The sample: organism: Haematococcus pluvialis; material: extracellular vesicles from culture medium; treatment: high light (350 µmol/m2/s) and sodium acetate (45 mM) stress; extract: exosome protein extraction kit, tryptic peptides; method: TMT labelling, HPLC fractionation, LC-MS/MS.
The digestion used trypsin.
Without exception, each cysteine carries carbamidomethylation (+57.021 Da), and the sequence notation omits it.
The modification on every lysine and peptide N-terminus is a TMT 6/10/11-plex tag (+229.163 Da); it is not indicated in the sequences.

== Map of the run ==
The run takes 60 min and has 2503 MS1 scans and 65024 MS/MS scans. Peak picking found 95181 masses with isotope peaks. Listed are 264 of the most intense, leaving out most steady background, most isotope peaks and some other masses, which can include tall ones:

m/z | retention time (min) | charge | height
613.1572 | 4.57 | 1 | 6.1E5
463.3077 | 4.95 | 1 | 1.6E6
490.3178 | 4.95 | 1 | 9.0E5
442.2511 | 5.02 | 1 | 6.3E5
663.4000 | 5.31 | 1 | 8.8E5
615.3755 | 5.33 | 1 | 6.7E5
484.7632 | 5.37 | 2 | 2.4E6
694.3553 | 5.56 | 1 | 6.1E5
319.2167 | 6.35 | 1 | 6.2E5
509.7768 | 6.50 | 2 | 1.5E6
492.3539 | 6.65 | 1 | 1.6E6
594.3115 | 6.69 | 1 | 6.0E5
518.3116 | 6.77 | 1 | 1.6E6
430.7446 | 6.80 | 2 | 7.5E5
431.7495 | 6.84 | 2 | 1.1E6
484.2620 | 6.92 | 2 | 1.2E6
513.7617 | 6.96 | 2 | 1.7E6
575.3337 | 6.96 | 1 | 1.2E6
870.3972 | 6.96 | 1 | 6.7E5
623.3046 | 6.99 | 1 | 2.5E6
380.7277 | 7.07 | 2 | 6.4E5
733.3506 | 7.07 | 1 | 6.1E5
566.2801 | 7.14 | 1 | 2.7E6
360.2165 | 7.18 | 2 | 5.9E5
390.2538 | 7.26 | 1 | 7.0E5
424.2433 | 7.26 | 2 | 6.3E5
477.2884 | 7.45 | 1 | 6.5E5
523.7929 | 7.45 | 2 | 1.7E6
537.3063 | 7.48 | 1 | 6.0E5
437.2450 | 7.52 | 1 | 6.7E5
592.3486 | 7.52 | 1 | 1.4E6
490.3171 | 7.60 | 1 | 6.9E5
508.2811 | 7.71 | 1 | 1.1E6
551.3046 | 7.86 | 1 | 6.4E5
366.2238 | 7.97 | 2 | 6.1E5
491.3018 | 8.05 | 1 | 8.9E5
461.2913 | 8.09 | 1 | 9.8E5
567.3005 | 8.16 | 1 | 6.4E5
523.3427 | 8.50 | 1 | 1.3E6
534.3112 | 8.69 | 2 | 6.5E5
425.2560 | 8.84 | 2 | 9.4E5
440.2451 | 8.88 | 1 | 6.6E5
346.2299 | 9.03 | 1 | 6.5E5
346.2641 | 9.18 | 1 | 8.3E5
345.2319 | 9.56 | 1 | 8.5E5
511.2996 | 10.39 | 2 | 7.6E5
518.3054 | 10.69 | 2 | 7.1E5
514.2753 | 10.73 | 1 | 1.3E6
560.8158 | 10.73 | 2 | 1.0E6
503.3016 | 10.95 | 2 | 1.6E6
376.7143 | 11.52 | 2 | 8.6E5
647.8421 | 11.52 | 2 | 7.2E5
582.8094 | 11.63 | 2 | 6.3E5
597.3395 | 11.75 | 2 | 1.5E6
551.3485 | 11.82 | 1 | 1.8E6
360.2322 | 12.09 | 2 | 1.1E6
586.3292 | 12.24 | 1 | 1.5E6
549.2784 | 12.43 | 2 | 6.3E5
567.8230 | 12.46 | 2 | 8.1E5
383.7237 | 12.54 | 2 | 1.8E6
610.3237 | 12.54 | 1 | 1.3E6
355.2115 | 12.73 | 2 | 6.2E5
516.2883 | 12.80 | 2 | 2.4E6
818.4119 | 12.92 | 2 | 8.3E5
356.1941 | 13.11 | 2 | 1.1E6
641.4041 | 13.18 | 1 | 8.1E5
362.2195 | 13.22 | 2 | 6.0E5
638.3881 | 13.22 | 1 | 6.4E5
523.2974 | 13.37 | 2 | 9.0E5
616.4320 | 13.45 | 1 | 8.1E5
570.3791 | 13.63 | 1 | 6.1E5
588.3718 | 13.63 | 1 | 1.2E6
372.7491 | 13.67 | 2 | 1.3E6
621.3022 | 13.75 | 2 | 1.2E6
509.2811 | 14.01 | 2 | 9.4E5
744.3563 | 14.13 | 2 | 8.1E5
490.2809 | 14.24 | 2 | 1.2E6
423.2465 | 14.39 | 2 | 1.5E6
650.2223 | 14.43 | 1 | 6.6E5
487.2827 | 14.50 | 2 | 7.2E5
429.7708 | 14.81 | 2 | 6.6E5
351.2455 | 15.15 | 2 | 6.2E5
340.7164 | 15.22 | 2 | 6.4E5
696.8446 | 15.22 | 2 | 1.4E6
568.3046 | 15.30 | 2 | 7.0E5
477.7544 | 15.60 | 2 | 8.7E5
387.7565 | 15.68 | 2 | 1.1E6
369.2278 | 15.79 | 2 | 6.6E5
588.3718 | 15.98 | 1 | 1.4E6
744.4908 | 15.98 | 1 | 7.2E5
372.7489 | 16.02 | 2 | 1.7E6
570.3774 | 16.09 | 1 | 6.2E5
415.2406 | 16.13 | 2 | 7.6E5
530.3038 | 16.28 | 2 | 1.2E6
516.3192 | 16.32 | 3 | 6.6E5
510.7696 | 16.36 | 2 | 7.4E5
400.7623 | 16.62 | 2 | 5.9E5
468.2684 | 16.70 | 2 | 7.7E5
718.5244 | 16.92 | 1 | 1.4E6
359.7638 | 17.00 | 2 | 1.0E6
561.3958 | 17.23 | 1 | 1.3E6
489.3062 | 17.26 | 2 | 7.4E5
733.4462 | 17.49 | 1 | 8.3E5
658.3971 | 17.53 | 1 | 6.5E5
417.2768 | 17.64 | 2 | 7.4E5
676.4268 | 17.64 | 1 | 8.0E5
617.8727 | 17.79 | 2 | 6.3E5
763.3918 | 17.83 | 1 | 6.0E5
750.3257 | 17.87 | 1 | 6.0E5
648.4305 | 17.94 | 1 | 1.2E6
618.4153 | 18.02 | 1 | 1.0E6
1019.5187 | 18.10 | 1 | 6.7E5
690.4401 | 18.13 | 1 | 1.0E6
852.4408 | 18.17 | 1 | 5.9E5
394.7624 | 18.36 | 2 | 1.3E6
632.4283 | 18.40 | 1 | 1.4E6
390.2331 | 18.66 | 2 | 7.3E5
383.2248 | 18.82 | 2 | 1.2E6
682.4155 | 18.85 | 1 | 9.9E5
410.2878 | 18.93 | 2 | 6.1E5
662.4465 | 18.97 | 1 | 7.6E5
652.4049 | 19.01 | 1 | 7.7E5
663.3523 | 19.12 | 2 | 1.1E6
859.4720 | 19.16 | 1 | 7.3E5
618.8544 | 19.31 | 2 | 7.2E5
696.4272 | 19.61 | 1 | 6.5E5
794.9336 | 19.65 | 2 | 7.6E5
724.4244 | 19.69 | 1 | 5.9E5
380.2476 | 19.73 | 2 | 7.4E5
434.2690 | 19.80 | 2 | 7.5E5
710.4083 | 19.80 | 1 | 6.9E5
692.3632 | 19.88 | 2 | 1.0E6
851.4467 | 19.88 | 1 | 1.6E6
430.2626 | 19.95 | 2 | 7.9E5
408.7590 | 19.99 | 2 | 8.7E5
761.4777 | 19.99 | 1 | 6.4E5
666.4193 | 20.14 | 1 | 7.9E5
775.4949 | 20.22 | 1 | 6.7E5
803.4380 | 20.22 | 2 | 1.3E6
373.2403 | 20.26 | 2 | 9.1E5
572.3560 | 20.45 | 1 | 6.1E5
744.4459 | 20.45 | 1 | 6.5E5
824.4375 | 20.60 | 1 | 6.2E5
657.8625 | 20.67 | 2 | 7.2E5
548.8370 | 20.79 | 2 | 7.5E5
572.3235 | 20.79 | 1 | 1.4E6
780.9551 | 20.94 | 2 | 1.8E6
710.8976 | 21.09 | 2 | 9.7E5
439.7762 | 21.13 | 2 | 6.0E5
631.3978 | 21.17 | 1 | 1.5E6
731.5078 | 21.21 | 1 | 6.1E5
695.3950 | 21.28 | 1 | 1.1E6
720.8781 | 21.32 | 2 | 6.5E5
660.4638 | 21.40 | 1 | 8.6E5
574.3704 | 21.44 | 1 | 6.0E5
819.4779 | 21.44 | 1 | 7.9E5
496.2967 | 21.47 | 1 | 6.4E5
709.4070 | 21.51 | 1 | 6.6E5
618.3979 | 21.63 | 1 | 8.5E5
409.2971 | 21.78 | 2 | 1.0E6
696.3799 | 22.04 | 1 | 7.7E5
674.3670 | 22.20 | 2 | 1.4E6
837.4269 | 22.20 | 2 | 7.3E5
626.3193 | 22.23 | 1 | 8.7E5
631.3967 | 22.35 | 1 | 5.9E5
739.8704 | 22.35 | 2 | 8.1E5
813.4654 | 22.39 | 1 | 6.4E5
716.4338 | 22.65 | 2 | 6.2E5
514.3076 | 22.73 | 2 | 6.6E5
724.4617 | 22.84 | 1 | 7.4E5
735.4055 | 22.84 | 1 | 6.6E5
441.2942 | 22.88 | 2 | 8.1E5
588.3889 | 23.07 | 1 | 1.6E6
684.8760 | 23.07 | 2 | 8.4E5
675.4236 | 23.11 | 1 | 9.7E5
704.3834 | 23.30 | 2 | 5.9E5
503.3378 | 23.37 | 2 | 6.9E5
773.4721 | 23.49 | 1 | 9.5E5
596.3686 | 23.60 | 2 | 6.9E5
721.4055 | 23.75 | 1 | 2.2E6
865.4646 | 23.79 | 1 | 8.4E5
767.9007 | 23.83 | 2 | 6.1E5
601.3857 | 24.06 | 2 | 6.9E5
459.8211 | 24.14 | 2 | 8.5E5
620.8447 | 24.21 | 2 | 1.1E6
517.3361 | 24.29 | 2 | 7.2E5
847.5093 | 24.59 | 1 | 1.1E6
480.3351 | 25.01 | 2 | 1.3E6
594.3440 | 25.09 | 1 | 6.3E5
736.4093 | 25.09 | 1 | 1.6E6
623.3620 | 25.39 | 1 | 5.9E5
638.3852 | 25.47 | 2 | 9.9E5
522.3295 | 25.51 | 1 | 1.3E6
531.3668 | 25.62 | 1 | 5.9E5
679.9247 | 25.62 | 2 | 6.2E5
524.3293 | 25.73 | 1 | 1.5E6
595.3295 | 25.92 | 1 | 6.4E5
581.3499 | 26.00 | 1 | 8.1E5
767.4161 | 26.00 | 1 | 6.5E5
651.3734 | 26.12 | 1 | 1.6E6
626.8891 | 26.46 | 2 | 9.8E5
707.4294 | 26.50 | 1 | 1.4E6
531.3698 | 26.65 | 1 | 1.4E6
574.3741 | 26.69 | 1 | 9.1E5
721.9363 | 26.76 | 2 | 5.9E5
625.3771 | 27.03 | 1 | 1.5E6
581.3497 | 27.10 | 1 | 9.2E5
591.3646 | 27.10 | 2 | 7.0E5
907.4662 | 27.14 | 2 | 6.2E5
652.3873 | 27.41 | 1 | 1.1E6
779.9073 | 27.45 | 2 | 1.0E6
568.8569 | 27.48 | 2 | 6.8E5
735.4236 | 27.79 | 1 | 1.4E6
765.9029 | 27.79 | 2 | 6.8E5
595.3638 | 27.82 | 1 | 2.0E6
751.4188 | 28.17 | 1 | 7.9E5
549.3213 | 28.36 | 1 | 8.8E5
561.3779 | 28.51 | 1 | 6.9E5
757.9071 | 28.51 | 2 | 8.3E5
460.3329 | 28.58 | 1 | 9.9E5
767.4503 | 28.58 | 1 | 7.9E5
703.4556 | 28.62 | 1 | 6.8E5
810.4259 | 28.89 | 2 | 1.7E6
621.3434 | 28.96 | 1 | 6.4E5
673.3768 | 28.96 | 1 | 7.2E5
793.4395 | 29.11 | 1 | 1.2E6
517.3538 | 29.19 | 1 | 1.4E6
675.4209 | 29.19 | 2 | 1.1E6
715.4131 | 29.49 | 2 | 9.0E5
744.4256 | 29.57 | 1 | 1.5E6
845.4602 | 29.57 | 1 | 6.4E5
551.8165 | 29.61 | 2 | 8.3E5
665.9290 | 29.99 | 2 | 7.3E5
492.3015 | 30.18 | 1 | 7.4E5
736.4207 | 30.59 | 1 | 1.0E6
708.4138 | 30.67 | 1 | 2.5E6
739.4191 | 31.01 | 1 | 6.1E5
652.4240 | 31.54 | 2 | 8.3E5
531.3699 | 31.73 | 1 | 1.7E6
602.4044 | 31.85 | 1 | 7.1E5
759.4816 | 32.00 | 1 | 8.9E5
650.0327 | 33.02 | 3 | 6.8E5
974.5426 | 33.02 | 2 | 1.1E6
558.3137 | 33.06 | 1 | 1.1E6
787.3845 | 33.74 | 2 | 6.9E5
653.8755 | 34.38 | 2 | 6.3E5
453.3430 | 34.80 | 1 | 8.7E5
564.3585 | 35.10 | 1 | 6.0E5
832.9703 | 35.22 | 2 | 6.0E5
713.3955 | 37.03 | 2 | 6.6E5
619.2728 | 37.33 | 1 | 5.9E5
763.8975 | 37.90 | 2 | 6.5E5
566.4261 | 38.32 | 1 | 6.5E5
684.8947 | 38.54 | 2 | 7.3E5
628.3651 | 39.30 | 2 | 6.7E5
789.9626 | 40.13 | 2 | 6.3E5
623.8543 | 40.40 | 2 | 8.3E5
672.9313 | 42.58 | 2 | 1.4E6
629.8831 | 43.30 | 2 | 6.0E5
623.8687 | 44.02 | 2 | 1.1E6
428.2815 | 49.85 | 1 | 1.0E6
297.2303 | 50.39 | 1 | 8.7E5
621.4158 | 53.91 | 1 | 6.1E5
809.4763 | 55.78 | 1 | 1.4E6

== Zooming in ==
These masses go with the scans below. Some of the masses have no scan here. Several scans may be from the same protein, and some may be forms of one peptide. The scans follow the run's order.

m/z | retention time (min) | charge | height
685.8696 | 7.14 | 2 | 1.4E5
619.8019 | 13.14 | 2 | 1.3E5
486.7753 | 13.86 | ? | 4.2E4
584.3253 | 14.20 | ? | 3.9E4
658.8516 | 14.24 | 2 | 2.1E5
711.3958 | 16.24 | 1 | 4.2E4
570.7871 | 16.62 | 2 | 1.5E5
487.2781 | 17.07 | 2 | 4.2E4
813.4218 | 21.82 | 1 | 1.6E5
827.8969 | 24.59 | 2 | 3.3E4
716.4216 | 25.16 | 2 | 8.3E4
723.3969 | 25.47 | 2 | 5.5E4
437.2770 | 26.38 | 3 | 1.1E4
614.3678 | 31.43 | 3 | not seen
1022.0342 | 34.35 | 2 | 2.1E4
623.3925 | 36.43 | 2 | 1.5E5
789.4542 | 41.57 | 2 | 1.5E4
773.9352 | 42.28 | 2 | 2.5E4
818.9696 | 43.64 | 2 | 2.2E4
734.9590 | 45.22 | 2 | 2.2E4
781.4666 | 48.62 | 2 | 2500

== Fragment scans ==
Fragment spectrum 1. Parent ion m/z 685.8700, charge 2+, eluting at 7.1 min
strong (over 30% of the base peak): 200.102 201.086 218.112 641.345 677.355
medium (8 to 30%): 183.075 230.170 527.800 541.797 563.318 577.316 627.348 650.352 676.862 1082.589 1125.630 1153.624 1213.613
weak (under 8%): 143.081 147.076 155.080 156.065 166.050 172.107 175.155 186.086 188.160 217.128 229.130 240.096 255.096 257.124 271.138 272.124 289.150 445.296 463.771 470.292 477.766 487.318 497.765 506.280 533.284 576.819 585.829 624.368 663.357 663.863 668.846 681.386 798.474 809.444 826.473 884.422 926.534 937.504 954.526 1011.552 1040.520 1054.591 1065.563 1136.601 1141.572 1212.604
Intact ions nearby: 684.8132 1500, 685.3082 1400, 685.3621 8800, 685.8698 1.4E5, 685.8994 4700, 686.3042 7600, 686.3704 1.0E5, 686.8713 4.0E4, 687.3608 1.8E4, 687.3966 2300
Shortlist:
1. TRPGGQQGAAQA, probability 99%
Protein: Uncharacterized protein (HaLaN_26585, A0A6A0A6M2, Haematococcus lacustris)
Fragment ions: y2 at 218.112, y3 at 289.150, y10 at 884.422, y11 at 1040.520, b2 at 487.318, b6 at 826.473, b7 at 954.526, b7(2+) at 477.766, b8 at 1011.552, b8(2+) at 506.280, b9 at 1082.589, b9(2+) at 541.797, b10 at 1153.624, b10(2+) at 577.316, b11(2+) at 641.345, y2-H2O at 200.102, y2-NH3 at 201.086, y3-H2O at 271.138, y3-NH3 at 272.124, b2-NH3 at 470.292, b4-NH3 at 624.368, b5-NH3 at 681.386, b6-NH3 at 809.444, b7-NH3 at 937.504, b8-NH3(2+) at 497.765, b9-NH3 at 1065.563, b9-NH3(2+) at 533.284, b10-NH3 at 1136.601, a6 at 798.474, a7 at 926.534, a9 at 1054.591, a10 at 1125.630, precursor-H2O(2+) at 676.862, precursor-NH3(2+) at 677.355, int. AA at 143.081, int. PG at 155.080, int. GQ at 186.086, int. QQ-CO at 229.130, int. QQ at 257.124, cleaved tag at 230.170

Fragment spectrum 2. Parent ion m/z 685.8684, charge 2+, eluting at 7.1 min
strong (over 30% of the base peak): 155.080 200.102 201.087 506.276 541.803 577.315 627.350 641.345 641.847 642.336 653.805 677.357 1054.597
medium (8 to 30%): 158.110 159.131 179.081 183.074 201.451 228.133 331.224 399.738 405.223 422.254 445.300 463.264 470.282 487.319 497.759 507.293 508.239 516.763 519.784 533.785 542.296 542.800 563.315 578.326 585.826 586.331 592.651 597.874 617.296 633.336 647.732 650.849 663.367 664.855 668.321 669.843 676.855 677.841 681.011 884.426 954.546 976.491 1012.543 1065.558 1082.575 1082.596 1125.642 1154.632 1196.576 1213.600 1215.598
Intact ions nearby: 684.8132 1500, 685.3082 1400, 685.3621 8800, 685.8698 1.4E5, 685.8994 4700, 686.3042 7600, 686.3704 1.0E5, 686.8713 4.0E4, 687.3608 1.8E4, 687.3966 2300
Same precursor as scan 1 and at about the same time. The peaks in common include that scan's b2, b7, b8(2+), b9, b9(2+), b10(2+), b11(2+) and y10.
Shortlist:
1. TRPGGQQGAAQA, probability 98%
Protein: Uncharacterized protein (HaLaN_26585, A0A6A0A6M2, Haematococcus lacustris)
Fragment ions: y10 at 884.426, b1 at 331.224, b2 at 487.319, b7 at 954.546, b8(2+) at 506.276, b9 at 1082.596, b9(2+) at 541.803, b10(2+) at 577.315, b11(2+) at 641.345, y2-H2O at 200.102, y2-NH3 at 201.087, b6-NH3(2+) at 405.223, b8-NH3(2+) at 497.759, b9-NH3 at 1065.558, a9 at 1054.597, precursor-H2O(2+) at 676.855, precursor-NH3(2+) at 677.357, b11(2+) 13C at 641.847

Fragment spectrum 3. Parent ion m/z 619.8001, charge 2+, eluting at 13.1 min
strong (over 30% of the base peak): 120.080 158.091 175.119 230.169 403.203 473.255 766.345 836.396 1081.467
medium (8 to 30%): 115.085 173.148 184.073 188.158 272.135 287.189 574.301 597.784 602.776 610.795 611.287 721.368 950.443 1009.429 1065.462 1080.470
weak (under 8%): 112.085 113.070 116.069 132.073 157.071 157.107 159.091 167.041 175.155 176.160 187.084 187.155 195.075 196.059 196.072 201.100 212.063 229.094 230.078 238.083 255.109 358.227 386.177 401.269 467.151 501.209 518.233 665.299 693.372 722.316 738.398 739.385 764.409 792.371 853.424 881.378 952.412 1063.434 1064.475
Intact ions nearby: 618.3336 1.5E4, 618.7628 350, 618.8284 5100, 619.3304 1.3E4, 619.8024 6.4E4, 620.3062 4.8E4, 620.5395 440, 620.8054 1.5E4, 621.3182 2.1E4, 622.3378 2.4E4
Shortlist:
1. GADTFDNNR, probability 99%
Protein: Kinesin-like protein (HaLaN_06528, A0A699YNF9, Haematococcus lacustris)
Fragment ions: y1 at 175.119, y3 at 403.203, y4 at 518.233, y5 at 665.299, y6 at 766.345, y7 at 881.378, y8 at 952.412, b1 at 287.189, b2 at 358.227, b3 at 473.255, b4 at 574.301, b5 at 721.368, b6 at 836.396, b7 at 950.443, b8 at 1064.475, y1-H2O at 157.107, y1-NH3 at 158.091, y2-NH3 at 272.135, y3-NH3 at 386.177, y4-NH3 at 501.209, a5 at 693.372, precursor-H2O(2+) at 610.795, precursor-NH3(2+) at 611.287, int. NN at 229.094, int. DN at 230.078, Imm-R-NH3 at 112.085, Imm-F at 120.080, cleaved tag at 230.169

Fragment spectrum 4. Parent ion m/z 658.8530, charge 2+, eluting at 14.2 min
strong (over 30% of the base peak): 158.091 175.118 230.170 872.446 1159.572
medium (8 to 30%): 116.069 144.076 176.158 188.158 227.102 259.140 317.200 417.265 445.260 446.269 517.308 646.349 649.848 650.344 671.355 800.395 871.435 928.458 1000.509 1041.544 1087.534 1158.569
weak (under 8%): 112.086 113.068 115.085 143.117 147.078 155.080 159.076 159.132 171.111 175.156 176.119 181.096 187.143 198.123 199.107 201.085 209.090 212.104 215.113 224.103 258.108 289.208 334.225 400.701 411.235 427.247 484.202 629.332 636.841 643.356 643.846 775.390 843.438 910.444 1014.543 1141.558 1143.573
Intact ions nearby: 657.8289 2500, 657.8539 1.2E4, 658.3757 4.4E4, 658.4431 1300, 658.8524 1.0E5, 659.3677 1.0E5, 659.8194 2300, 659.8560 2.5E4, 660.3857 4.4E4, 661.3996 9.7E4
Shortlist:
1. SQPEEAGLTR, probability 99%
Protein: Arginine/serine-rich protein 45 (HaLaN_10032, A0A699Z451, Haematococcus lacustris)
Fragment ions: y1 at 175.118, y4 at 446.269, y5 at 517.308, y6 at 646.349, y7 at 775.390, y8 at 872.446, y9 at 1000.509, b1 at 317.200, b2 at 445.260, b4 at 671.355, b5 at 800.395, b6 at 871.435, b7 at 928.458, b8 at 1041.544, y1-NH3 at 158.091, y2-NH3 at 259.140, y6-NH3 at 629.332, b2-H2O at 427.247, b7-H2O at 910.444, a1 at 289.208, a2 at 417.265, a4 at 643.356, a6 at 843.438, precursor-H2O(2+) at 649.848, precursor-NH3(2+) at 650.344, int. GL-CO at 143.117, int. GL at 171.111, int. PE-CO at 199.107, int. EA at 201.085, int. PE-H2O at 209.090, int. PE at 227.102, int. EAG at 258.108, int. QPEE at 484.202, Imm-R-NH3 at 112.086, cleaved tag at 230.170, y1 13C at 176.119

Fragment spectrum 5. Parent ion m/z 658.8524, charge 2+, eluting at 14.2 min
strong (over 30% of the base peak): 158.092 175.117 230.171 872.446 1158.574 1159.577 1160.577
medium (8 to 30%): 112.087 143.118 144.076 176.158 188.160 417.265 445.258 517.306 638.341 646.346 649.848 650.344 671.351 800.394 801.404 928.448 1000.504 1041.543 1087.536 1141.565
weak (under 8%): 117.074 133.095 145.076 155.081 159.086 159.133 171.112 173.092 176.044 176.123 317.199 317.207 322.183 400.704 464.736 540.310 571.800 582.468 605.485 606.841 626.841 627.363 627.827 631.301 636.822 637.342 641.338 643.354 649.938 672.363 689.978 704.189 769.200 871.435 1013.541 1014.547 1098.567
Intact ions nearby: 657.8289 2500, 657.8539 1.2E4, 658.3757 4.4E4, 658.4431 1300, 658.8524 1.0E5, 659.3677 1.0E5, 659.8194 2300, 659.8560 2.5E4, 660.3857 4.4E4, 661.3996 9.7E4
The same precursor as scan 4 and at about the same time. The peaks in common include scan 4's b6, b7, b8, y1, y5, y6, y8 and y9.
Shortlist:
1. SQPEEAGLTR, probability 99%
Protein: Arginine/serine-rich protein 45 (HaLaN_10032, A0A699Z451, Haematococcus lacustris)
Fragment ions: y1 at 175.117, y5 at 517.306, y6 at 646.346, y8 at 872.446, y9 at 1000.504, b1 at 317.199, b2 at 445.258, b4 at 671.351, b5 at 800.394, b6 at 871.435, b7 at 928.448, b8 at 1041.543, y1-NH3 at 158.092, a2 at 417.265, a4 at 643.354, a8 at 1013.541, precursor-H2O(2+) at 649.848, precursor-NH3(2+) at 650.344, int. GL-CO at 143.118, int. GL at 171.112, Imm-R-NH3 at 112.087, cleaved tag at 230.171, b5 13C at 801.404

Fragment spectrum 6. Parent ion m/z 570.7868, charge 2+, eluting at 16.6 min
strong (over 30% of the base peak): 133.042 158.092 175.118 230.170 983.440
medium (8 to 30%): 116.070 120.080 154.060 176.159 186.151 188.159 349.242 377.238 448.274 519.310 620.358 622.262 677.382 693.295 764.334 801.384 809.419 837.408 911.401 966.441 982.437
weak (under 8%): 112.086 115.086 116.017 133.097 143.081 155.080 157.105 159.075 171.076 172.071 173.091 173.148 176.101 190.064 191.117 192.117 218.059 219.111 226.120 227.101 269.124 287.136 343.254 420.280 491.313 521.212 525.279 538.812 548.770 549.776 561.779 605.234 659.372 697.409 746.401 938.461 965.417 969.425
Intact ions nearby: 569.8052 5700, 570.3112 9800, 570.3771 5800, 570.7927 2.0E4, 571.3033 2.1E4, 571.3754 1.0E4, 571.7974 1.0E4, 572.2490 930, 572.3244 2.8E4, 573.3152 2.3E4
Shortlist:
1. FAATGCER, probability 99%
Protein: Sacchrp_dh_NADP domain-containing protein (HaLaN_17351, A0A699ZGE2, Haematococcus lacustris)
Fragment ions: y1 at 175.118, y4 at 521.212, y5 at 622.262, y6 at 693.295, y7 at 764.334, b1 at 377.238, b2 at 448.274, b3 at 519.310, b4 at 620.358, b5 at 677.382, b6 at 837.408, b7 at 966.441, y1-NH3 at 158.092, y2-NH3 at 287.136, y5-NH3 at 605.234, b5-H2O at 659.372, a1 at 349.242, a2 at 420.280, a3 at 491.313, a6 at 809.419, a7 at 938.461, precursor-H2O(2+) at 561.779, int. AA-CO at 115.086, int. AA at 143.081, int. AT-H2O at 155.080, int. TG at 159.075, int. AT at 173.091, int. GC-CO at 190.064, int. GC at 218.059, Imm-R-NH3 at 112.086, Imm-F at 120.080, Imm-C(cam) at 133.042, cleaved tag at 230.170

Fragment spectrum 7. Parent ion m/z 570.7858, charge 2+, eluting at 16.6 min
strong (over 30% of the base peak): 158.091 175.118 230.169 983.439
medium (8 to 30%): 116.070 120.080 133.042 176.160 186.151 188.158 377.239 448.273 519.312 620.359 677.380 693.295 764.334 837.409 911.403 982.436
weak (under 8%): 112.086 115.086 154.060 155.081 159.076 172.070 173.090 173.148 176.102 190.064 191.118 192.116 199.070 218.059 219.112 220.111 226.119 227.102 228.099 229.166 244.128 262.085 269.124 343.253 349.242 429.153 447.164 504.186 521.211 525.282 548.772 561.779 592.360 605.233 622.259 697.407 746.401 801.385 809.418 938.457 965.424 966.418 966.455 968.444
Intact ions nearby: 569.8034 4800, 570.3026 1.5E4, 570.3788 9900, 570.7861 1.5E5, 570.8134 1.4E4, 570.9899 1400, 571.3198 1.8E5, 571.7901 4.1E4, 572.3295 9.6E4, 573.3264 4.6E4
Same precursor as scan 6 and at about the same time. Recurring here: scan 6's b5, b6, b7, y1, y4, y5, y6 and y7.
Shortlist:
1. FAATGCER, probability 99%
Protein: Sacchrp_dh_NADP domain-containing protein (HaLaN_17351, A0A699ZGE2, Haematococcus lacustris)
Fragment ions: y1 at 175.118, y4 at 521.211, y5 at 622.259, y6 at 693.295, y7 at 764.334, b1 at 377.239, b2 at 448.273, b3 at 519.312, b4 at 620.359, b5 at 677.380, b6 at 837.409, b7 at 966.455, y1-NH3 at 158.091, y3-NH3 at 447.164, y4-NH3 at 504.186, y5-NH3 at 605.233, a1 at 349.242, a4 at 592.360, a6 at 809.418, a7 at 938.457, precursor-H2O(2+) at 561.779, int. AT-H2O at 155.081, int. TG at 159.076, int. AT at 173.090, int. GC-CO at 190.064, int. GC at 218.059, int. AAT-H2O at 226.119, int. AAT at 244.128, Imm-R-NH3 at 112.086, Imm-F at 120.080, Imm-C(cam) at 133.042, cleaved tag at 230.169

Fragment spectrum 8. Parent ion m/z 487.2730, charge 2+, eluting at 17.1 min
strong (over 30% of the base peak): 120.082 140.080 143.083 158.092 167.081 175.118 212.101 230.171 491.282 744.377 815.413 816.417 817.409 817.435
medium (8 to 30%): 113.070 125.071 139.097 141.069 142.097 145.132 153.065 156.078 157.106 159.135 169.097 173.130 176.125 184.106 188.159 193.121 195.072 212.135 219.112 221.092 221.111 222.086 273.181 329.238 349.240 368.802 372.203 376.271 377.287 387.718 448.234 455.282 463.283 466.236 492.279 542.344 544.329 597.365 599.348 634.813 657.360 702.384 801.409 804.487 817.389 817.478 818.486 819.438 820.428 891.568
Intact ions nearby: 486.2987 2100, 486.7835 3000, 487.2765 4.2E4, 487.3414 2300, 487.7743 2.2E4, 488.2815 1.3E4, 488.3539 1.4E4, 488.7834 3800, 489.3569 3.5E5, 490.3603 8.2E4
Shortlist: none found

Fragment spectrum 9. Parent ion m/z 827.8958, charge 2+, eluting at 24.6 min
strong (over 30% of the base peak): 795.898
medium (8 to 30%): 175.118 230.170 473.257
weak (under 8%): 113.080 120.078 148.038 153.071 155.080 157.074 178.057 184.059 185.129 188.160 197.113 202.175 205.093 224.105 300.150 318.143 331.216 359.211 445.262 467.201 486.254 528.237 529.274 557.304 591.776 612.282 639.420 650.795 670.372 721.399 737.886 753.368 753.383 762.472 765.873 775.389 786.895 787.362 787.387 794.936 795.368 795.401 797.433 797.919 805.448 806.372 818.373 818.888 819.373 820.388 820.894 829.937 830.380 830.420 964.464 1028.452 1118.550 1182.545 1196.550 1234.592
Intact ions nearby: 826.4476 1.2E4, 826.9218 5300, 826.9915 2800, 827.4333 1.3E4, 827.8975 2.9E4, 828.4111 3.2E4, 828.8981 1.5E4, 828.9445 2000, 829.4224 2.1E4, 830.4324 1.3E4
Shortlist:
1. ENPGCM[Oxidation]FIATNR, probability 98%
Protein: phosphoglycolate phosphatase (HaLaN_27328, A0A6A0A8J5, Haematococcus lacustris)
Fragment ions: y1 at 175.118, y6 at 721.399, y8 at 1028.452, y10 at 1182.545, y10(2+) at 591.776, b1 at 359.211, b2 at 473.257, b5 at 787.362, y5-NH3 at 557.304, y8-CH4SO at 964.464, a1 at 331.216, a2 at 445.262, precursor-CH4SO(2+) at 795.898, precursor-H2O(2+) at 818.888, precursor-NH3(2+) at 819.373, Imm-F at 120.078, cleaved tag at 230.170

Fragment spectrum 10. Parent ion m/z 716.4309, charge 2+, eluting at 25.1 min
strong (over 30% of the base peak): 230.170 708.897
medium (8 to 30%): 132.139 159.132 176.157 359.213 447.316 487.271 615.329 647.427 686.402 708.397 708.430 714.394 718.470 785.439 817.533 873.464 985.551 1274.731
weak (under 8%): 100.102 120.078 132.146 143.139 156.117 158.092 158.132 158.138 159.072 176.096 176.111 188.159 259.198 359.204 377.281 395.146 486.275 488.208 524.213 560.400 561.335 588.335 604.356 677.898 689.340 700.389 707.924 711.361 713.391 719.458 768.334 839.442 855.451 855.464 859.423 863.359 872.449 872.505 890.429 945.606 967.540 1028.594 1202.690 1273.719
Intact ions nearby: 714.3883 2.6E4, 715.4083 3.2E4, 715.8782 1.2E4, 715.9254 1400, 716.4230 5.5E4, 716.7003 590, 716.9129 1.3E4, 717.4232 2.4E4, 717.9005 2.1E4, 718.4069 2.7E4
Shortlist:
1. EQQVASLAK, probability 99%
Protein: Helicase ATP-binding domain-containing protein (HaLaN_24535, A0A699ZVA6, Haematococcus lacustris)
Fragment ions: y2 at 447.316, y3 at 560.400, y4 at 647.427, y5 at 718.470, y6 at 817.533, y7 at 945.606, b1 at 359.213, b2 at 487.271, b3 at 615.329, b4 at 714.394, b5 at 785.439, b7 at 985.551, b6-NH3 at 855.451, b7-H2O at 967.540, a4 at 686.402, precursor-NH3(2+) at 707.924, cleaved tag at 230.170, precursor-NH3(2+) 13C at 708.430

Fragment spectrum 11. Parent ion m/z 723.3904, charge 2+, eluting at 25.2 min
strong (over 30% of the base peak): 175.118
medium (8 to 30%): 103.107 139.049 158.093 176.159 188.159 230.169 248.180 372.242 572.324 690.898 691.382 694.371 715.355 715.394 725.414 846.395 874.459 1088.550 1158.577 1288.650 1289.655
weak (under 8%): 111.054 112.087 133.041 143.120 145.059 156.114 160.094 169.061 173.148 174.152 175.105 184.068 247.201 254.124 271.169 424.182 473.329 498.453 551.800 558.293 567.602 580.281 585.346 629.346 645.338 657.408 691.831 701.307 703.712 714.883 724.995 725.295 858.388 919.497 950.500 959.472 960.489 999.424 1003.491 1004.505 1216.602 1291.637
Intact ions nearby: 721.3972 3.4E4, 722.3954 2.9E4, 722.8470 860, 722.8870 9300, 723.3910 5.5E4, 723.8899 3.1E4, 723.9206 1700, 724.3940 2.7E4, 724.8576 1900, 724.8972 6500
Shortlist:
1. AAAEGCGLQALR, probability 99%
Protein: FAD_binding_3 domain-containing protein (HaLaN_28082, A0A6A0AA46, Haematococcus lacustris)
Fragment ions: y1 at 175.118, y6 at 657.408, y8 at 874.459, y9 at 1003.491, b2 at 372.242, b4 at 572.324, b5 at 629.346, b7 at 846.395, b8 at 959.472, b10 at 1158.577, y1-NH3 at 158.093, precursor-NH3(2+) at 714.883, Imm-R-NH3 at 112.087, Imm-C(cam) at 133.041, cleaved tag at 230.169

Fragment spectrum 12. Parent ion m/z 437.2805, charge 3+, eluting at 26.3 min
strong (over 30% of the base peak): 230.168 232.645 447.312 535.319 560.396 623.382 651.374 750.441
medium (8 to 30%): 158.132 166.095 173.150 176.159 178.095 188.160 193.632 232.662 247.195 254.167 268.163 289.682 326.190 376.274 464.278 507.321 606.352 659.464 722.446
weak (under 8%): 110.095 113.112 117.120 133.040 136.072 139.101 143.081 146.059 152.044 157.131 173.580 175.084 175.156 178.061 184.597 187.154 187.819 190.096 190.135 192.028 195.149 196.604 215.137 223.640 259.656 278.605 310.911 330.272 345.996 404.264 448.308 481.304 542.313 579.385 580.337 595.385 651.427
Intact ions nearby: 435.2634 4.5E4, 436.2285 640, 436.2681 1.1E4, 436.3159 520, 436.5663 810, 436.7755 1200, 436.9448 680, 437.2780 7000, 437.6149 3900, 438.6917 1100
Shortlist:
1. HPALLTAK isolated at M+1, probability 65%
Protein: Kinesin-like protein (HaLaN_06528, A0A699YNF9, Haematococcus lacustris), if the peptide is right
Fragment ions: y1 at 376.274, y2 at 447.312, b2 at 464.278, b2(2+) at 232.645, b3 at 535.319, b3(2+) at 268.163, b2-H2O(2+) at 223.640, a3 at 507.321, cleaved tag at 230.168

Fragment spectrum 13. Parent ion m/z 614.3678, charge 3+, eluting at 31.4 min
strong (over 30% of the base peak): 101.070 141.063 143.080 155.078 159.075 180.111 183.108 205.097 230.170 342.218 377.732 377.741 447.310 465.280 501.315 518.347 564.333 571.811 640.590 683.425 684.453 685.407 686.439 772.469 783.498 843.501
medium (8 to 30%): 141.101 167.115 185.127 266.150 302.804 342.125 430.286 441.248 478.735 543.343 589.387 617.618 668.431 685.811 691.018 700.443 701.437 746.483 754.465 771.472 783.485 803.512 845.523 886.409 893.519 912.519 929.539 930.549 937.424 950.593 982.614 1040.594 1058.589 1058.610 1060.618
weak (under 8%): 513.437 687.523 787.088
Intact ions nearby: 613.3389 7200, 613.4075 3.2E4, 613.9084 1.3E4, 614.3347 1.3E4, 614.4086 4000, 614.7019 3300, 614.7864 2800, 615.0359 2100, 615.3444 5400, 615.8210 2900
Shortlist:
1. SIALSAASQPPAAAK, probability 99%
Protein: Ras-related protein RHN1 (HaLaN_15366, A0A699Z7E8, Haematococcus lacustris)
Fragment ions: y2 at 447.310, y3 at 518.347, y4 at 589.387, y5 at 686.439, y6 at 783.498, b2 at 430.286, b3 at 501.315, b5 at 701.437, b6 at 772.469, b7 at 843.501, b8 at 930.549, b9 at 1058.610, b5-H2O at 683.425, b6-H2O at 754.465, b8-H2O at 912.519, b9-H2O at 1040.594, int. PPA at 266.150, Imm-Q at 101.070, cleaved tag at 230.170

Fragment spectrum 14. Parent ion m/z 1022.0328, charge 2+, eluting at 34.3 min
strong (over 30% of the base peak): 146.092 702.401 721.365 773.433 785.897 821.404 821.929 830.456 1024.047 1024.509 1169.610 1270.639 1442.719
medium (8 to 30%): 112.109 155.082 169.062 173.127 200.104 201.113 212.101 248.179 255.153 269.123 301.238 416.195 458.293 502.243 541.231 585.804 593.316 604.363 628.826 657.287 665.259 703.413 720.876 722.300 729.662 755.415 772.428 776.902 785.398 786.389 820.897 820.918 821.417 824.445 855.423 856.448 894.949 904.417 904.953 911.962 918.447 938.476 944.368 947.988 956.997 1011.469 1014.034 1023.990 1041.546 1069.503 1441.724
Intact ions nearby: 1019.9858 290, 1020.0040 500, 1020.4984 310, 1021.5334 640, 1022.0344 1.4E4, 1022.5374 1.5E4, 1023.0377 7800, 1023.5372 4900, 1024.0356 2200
Shortlist:
1. VQSSAAGPGGQSGQQASIAL, probability 85%
Protein: Ras-related protein RHN1 (HaLaN_15366, A0A699Z7E8, Haematococcus lacustris)
Fragment ions: y14 at 1270.639, b5 at 702.401, b6 at 773.433, b7 at 830.456, b10 at 1041.546, b11 at 1169.610, b14 at 1441.724, y9-H2O at 856.448, int. AAG at 200.104, int. GPG at 212.101, int. GPGG at 269.123, b14 13C at 1442.719

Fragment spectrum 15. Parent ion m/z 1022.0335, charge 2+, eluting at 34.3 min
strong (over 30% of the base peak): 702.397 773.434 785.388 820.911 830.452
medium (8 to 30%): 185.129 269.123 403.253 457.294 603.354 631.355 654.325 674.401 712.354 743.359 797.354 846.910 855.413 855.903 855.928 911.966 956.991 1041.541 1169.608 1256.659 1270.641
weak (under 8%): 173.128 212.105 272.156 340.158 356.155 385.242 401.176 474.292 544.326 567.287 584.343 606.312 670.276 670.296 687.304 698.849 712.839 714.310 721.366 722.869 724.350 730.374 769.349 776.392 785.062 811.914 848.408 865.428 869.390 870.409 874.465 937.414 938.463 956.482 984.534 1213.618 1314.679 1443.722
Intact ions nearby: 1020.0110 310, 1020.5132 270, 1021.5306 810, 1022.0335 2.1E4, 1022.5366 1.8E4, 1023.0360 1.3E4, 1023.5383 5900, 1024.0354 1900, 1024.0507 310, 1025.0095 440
Same precursor as scan 14 and at about the same time. The peaks in common include that scan's b5, b6, b7, b10, b11 and y14.
Shortlist:
1. VQSSAAGPGGQSGQQASIAL, probability 99%
Protein: Ras-related protein RHN1 (HaLaN_15366, A0A699Z7E8, Haematococcus lacustris)
Fragment ions: y4 at 403.253, y5 at 474.292, y9 at 874.465, y13 at 1213.618, y14 at 1270.641, b2 at 457.294, b3 at 544.326, b4 at 631.355, b5 at 702.397, b6 at 773.434, b7 at 830.452, b9 at 984.534, b10 at 1041.541, b11 at 1169.608, b12 at 1256.659, y2-H2O at 185.129, y4-H2O at 385.242, y6-H2O at 584.343, a5 at 674.401, int. GPGG at 269.123, int. PGGQ at 340.158, int. QSGQ at 401.176

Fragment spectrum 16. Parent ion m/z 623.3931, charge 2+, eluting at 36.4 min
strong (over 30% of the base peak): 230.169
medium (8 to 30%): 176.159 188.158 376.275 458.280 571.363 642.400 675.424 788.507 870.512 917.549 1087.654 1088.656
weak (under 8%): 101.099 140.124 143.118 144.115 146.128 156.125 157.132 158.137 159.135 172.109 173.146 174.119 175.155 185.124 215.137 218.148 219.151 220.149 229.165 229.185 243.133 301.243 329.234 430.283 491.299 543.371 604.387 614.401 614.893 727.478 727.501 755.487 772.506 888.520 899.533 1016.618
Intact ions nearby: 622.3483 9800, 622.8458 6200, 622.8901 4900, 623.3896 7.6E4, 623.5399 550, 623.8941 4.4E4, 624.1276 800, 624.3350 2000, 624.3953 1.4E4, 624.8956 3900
Shortlist:
1. VELAIDK, probability 90%
Protein: Arginine/serine-rich protein 45 (HaLaN_10032, A0A699Z451, Haematococcus lacustris)
Fragment ions: y1 at 376.275, y2 at 491.299, y3 at 604.387, y4 at 675.424, y5 at 788.507, y6 at 917.549, b1 at 329.234, b2 at 458.280, b3 at 571.363, b4 at 642.400, b5 at 755.487, b6 at 870.512, y6-H2O at 899.533, a1 at 301.243, a2 at 430.283, a3 at 543.371, cleaved tag at 230.169

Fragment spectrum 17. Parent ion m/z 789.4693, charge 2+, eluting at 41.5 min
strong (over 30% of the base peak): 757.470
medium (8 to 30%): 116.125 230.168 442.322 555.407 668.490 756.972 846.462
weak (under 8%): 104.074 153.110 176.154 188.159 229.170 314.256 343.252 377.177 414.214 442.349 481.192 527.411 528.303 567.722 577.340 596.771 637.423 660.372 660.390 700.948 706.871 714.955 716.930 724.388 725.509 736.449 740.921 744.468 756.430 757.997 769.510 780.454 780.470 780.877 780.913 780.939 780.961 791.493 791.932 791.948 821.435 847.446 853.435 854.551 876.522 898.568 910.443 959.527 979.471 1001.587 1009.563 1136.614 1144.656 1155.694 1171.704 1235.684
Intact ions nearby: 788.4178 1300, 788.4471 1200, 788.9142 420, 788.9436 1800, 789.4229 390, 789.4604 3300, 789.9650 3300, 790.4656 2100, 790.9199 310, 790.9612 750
Shortlist:
1. LVLLGEM[Oxidation]GSGK, probability 99%
Protein: Ras-related protein RHN1 (HaLaN_15366, A0A699Z7E8, Haematococcus lacustris)
Fragment ions: y4 at 577.340, y5 at 724.388, y6 at 853.435, y7 at 910.443, y9 at 1136.614, y10 at 1235.684, b1 at 343.252, b2 at 442.322, b3 at 555.407, b4 at 668.490, b5 at 725.509, b6 at 854.551, b7 at 1001.587, y5-CH4SO at 660.390, y8-CH4SO at 959.527, a3 at 527.411, precursor-CH4SO(2+) at 757.470, precursor-H2O(2+) at 780.470, precursor-NH3(2+) at 780.961, cleaved tag at 230.168

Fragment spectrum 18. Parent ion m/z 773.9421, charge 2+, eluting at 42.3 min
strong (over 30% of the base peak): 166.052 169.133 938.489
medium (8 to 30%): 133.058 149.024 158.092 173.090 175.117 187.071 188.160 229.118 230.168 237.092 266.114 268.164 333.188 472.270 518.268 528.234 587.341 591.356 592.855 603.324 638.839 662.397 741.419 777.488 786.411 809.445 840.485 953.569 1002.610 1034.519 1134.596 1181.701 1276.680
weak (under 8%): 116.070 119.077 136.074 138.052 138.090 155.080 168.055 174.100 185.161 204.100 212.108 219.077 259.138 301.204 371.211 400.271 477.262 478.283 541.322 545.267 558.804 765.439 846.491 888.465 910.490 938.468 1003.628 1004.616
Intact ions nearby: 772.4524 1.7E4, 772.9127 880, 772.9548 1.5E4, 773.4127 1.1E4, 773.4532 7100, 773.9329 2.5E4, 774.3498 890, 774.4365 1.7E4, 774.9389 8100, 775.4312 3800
Shortlist:
1. AVLFTQLPDGTR, probability 90%
Protein: PPM-type phosphatase domain-containing protein (HaLaN_01905, A0A699YJT8, Haematococcus lacustris)
Fragment ions: y1 at 175.117, y3 at 333.188, y5 at 545.267, y7 at 786.411, y9 at 1034.519, b1 at 301.204, b2 at 400.271, b7 at 1002.610, y1-NH3 at 158.092, y2-NH3 at 259.138, y5-NH3 at 528.234, precursor-NH3(2+) at 765.439, cleaved tag at 230.168

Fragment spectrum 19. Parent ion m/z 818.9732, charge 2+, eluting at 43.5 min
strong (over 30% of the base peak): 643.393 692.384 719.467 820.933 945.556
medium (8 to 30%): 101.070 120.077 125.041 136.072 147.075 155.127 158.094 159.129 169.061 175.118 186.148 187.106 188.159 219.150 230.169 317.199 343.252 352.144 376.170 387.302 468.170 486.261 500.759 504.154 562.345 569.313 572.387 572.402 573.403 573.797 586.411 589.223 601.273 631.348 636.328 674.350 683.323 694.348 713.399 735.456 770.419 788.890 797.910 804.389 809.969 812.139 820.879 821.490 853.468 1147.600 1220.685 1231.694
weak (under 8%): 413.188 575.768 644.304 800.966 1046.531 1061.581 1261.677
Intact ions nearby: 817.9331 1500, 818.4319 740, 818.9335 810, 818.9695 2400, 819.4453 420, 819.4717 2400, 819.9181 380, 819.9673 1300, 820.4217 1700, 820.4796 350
Shortlist:
1. IAYDPEFPVK, probability 90%
Protein: Uncharacterized protein (HaLaN_29795, A0A6A0ADT4, Haematococcus lacustris)
Fragment ions: y3 at 572.402, y4 at 719.467, y6 at 945.556, b1 at 343.252, b4 at 692.384, b9 at 1261.677, precursor-H2O(2+) at 809.969

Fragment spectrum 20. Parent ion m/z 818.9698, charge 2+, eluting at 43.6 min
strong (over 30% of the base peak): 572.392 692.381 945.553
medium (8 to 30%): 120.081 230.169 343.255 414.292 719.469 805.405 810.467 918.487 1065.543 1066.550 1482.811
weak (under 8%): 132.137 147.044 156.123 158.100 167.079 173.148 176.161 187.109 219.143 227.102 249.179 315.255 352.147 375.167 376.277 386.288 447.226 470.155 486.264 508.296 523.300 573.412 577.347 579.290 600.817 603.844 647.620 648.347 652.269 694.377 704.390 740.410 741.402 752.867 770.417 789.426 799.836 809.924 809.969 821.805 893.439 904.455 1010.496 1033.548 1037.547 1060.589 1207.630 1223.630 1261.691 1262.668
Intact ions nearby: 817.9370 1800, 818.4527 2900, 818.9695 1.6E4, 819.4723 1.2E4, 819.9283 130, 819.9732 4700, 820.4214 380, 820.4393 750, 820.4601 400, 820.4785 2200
Same precursor as scan 19 and at about the same time. The peaks in common include that scan's b1, b4, b9, y3, y4 and y6.
Shortlist:
1. IAYDPEFPVK, probability 99%
Protein: Uncharacterized protein (HaLaN_29795, A0A6A0ADT4, Haematococcus lacustris)
Fragment ions: y1 at 376.277, y3 at 572.392, y4 at 719.469, y6 at 945.553, y7 at 1060.589, y8 at 1223.630, b1 at 343.255, b2 at 414.292, b3 at 577.347, b4 at 692.381, b5 at 789.426, b6 at 918.487, b7 at 1065.543, b9 at 1261.691, a1 at 315.255, a7 at 1037.547, precursor-H2O(2+) at 809.969, precursor-NH3(2+) at 810.467, int. PE at 227.102, Imm-F at 120.081, cleaved tag at 230.169, b7 13C at 1066.550

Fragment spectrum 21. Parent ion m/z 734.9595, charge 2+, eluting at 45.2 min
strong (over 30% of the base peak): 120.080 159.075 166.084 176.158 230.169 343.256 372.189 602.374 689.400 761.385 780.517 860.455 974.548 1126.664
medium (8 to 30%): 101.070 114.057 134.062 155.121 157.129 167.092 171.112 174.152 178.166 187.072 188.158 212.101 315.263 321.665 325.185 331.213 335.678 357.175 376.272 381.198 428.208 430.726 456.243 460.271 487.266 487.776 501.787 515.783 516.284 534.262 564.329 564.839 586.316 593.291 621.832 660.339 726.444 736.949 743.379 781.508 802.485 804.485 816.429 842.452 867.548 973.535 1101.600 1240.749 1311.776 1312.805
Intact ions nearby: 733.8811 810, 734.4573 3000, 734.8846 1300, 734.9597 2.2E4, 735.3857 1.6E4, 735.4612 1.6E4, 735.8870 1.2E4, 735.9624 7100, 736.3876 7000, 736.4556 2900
Shortlist:
1. LPNLLSPEK, probability 98%
Protein: eIF3 p110 (HaLaN_07419, A0A699YZ26, Haematococcus lacustris)
Fragment ions: y1 at 376.272, y3 at 602.374, y4 at 689.400, y5 at 802.485, y8 at 1126.664, b1 at 343.256, b5 at 780.517, b6 at 867.548, a1 at 315.263, precursor-NH3(2+) at 726.444, int. PNL at 325.185, cleaved tag at 230.169

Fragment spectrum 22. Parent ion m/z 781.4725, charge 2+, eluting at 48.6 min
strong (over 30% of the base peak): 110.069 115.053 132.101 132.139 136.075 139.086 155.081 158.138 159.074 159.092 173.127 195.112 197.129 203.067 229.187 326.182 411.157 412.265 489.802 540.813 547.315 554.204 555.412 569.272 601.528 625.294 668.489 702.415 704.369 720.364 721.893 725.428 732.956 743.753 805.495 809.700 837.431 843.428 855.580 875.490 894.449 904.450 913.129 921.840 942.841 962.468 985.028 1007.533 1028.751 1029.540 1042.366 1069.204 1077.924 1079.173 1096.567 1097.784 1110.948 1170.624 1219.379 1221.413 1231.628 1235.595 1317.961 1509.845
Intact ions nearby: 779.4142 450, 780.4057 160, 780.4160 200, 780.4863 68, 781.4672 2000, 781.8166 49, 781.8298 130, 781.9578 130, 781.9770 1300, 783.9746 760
Compared with scan 17, this peptide measures about 15.99 Da lighter. The peaks in common include that scan's b3 and b4. Moved by the same mass: scan 17's y6 to 837.431, y7 to 894.449.
Shortlist:
1. LVLLGEMGSGK, probability 90%
Protein: Ras-related protein RHN1 (HaLaN_15366, A0A699Z7E8, Haematococcus lacustris)
Fragment ions: y6 at 837.431, y7 at 894.449, y8 at 1007.533, b3 at 555.412, b4 at 668.489

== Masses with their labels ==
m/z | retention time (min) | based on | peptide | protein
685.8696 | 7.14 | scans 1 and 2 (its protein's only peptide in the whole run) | TRPGGQQGAAQA | Uncharacterized protein (A0A6A0A6M2) (rests on one peptide)
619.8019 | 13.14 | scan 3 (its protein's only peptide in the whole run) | GADTFDNNR | Kinesin-like protein (A0A699YNF9) (rests on one peptide)
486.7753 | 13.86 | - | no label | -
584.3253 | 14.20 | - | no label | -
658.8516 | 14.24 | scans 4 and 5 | SQPEEAGLTR | Arginine/serine-rich protein 45 (A0A699Z451)
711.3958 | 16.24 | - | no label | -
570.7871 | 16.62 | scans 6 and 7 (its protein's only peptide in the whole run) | FAATGCER | Sacchrp_dh_NADP domain-containing protein (A0A699ZGE2) (rests on one peptide)
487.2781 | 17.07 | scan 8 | no label | -
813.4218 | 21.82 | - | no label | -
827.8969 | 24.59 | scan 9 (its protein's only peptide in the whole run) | ENPGCM[Oxidation]FIATNR | phosphoglycolate phosphatase (A0A6A0A8J5) (rests on one peptide)
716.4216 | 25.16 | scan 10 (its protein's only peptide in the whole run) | EQQVASLAK | Helicase ATP-binding domain-containing protein (A0A699ZVA6) (rests on one peptide)
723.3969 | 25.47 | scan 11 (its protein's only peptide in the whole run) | AAAEGCGLQALR | FAD_binding_3 domain-containing protein (A0A6A0AA46) (rests on one peptide)
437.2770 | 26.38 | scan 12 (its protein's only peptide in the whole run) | HPALLTAK isolated at M+1 (uncertain) | Kinesin-like protein (A0A699YNF9), if the peptide is right (rests on one peptide)
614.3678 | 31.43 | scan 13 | SIALSAASQPPAAAK | Ras-related protein RHN1 (A0A699Z7E8)
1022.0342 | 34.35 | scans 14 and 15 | VQSSAAGPGGQSGQQASIAL | Ras-related protein RHN1 (A0A699Z7E8)
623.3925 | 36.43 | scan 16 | VELAIDK | Arginine/serine-rich protein 45 (A0A699Z451)
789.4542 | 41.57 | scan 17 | LVLLGEM[Oxidation]GSGK | Ras-related protein RHN1 (A0A699Z7E8)
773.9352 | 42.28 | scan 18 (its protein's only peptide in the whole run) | AVLFTQLPDGTR | PPM-type phosphatase domain-containing protein (A0A699YJT8) (rests on one peptide)
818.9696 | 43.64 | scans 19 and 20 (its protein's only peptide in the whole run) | IAYDPEFPVK | Uncharacterized protein (A0A6A0ADT4) (rests on one peptide)
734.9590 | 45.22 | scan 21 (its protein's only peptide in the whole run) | LPNLLSPEK | eIF3 p110 (A0A699YZ26) (rests on one peptide)
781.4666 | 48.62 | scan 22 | LVLLGEMGSGK | Ras-related protein RHN1 (A0A699Z7E8)

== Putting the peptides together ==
- Scans 4, 5 and 16: 2 peptides of Arginine/serine-rich protein 45 (HaLaN_10032, A0A699Z451, Haematococcus lacustris). These scans cover residues 56-65 and 93-99 of its 146 residues.
- Scans 13, 14, 15, 17 and 22: 3 peptides of Ras-related protein RHN1 (HaLaN_15366, A0A699Z7E8, Haematococcus lacustris). These scans cover residues 11-21 and 157-187 of its 292 residues.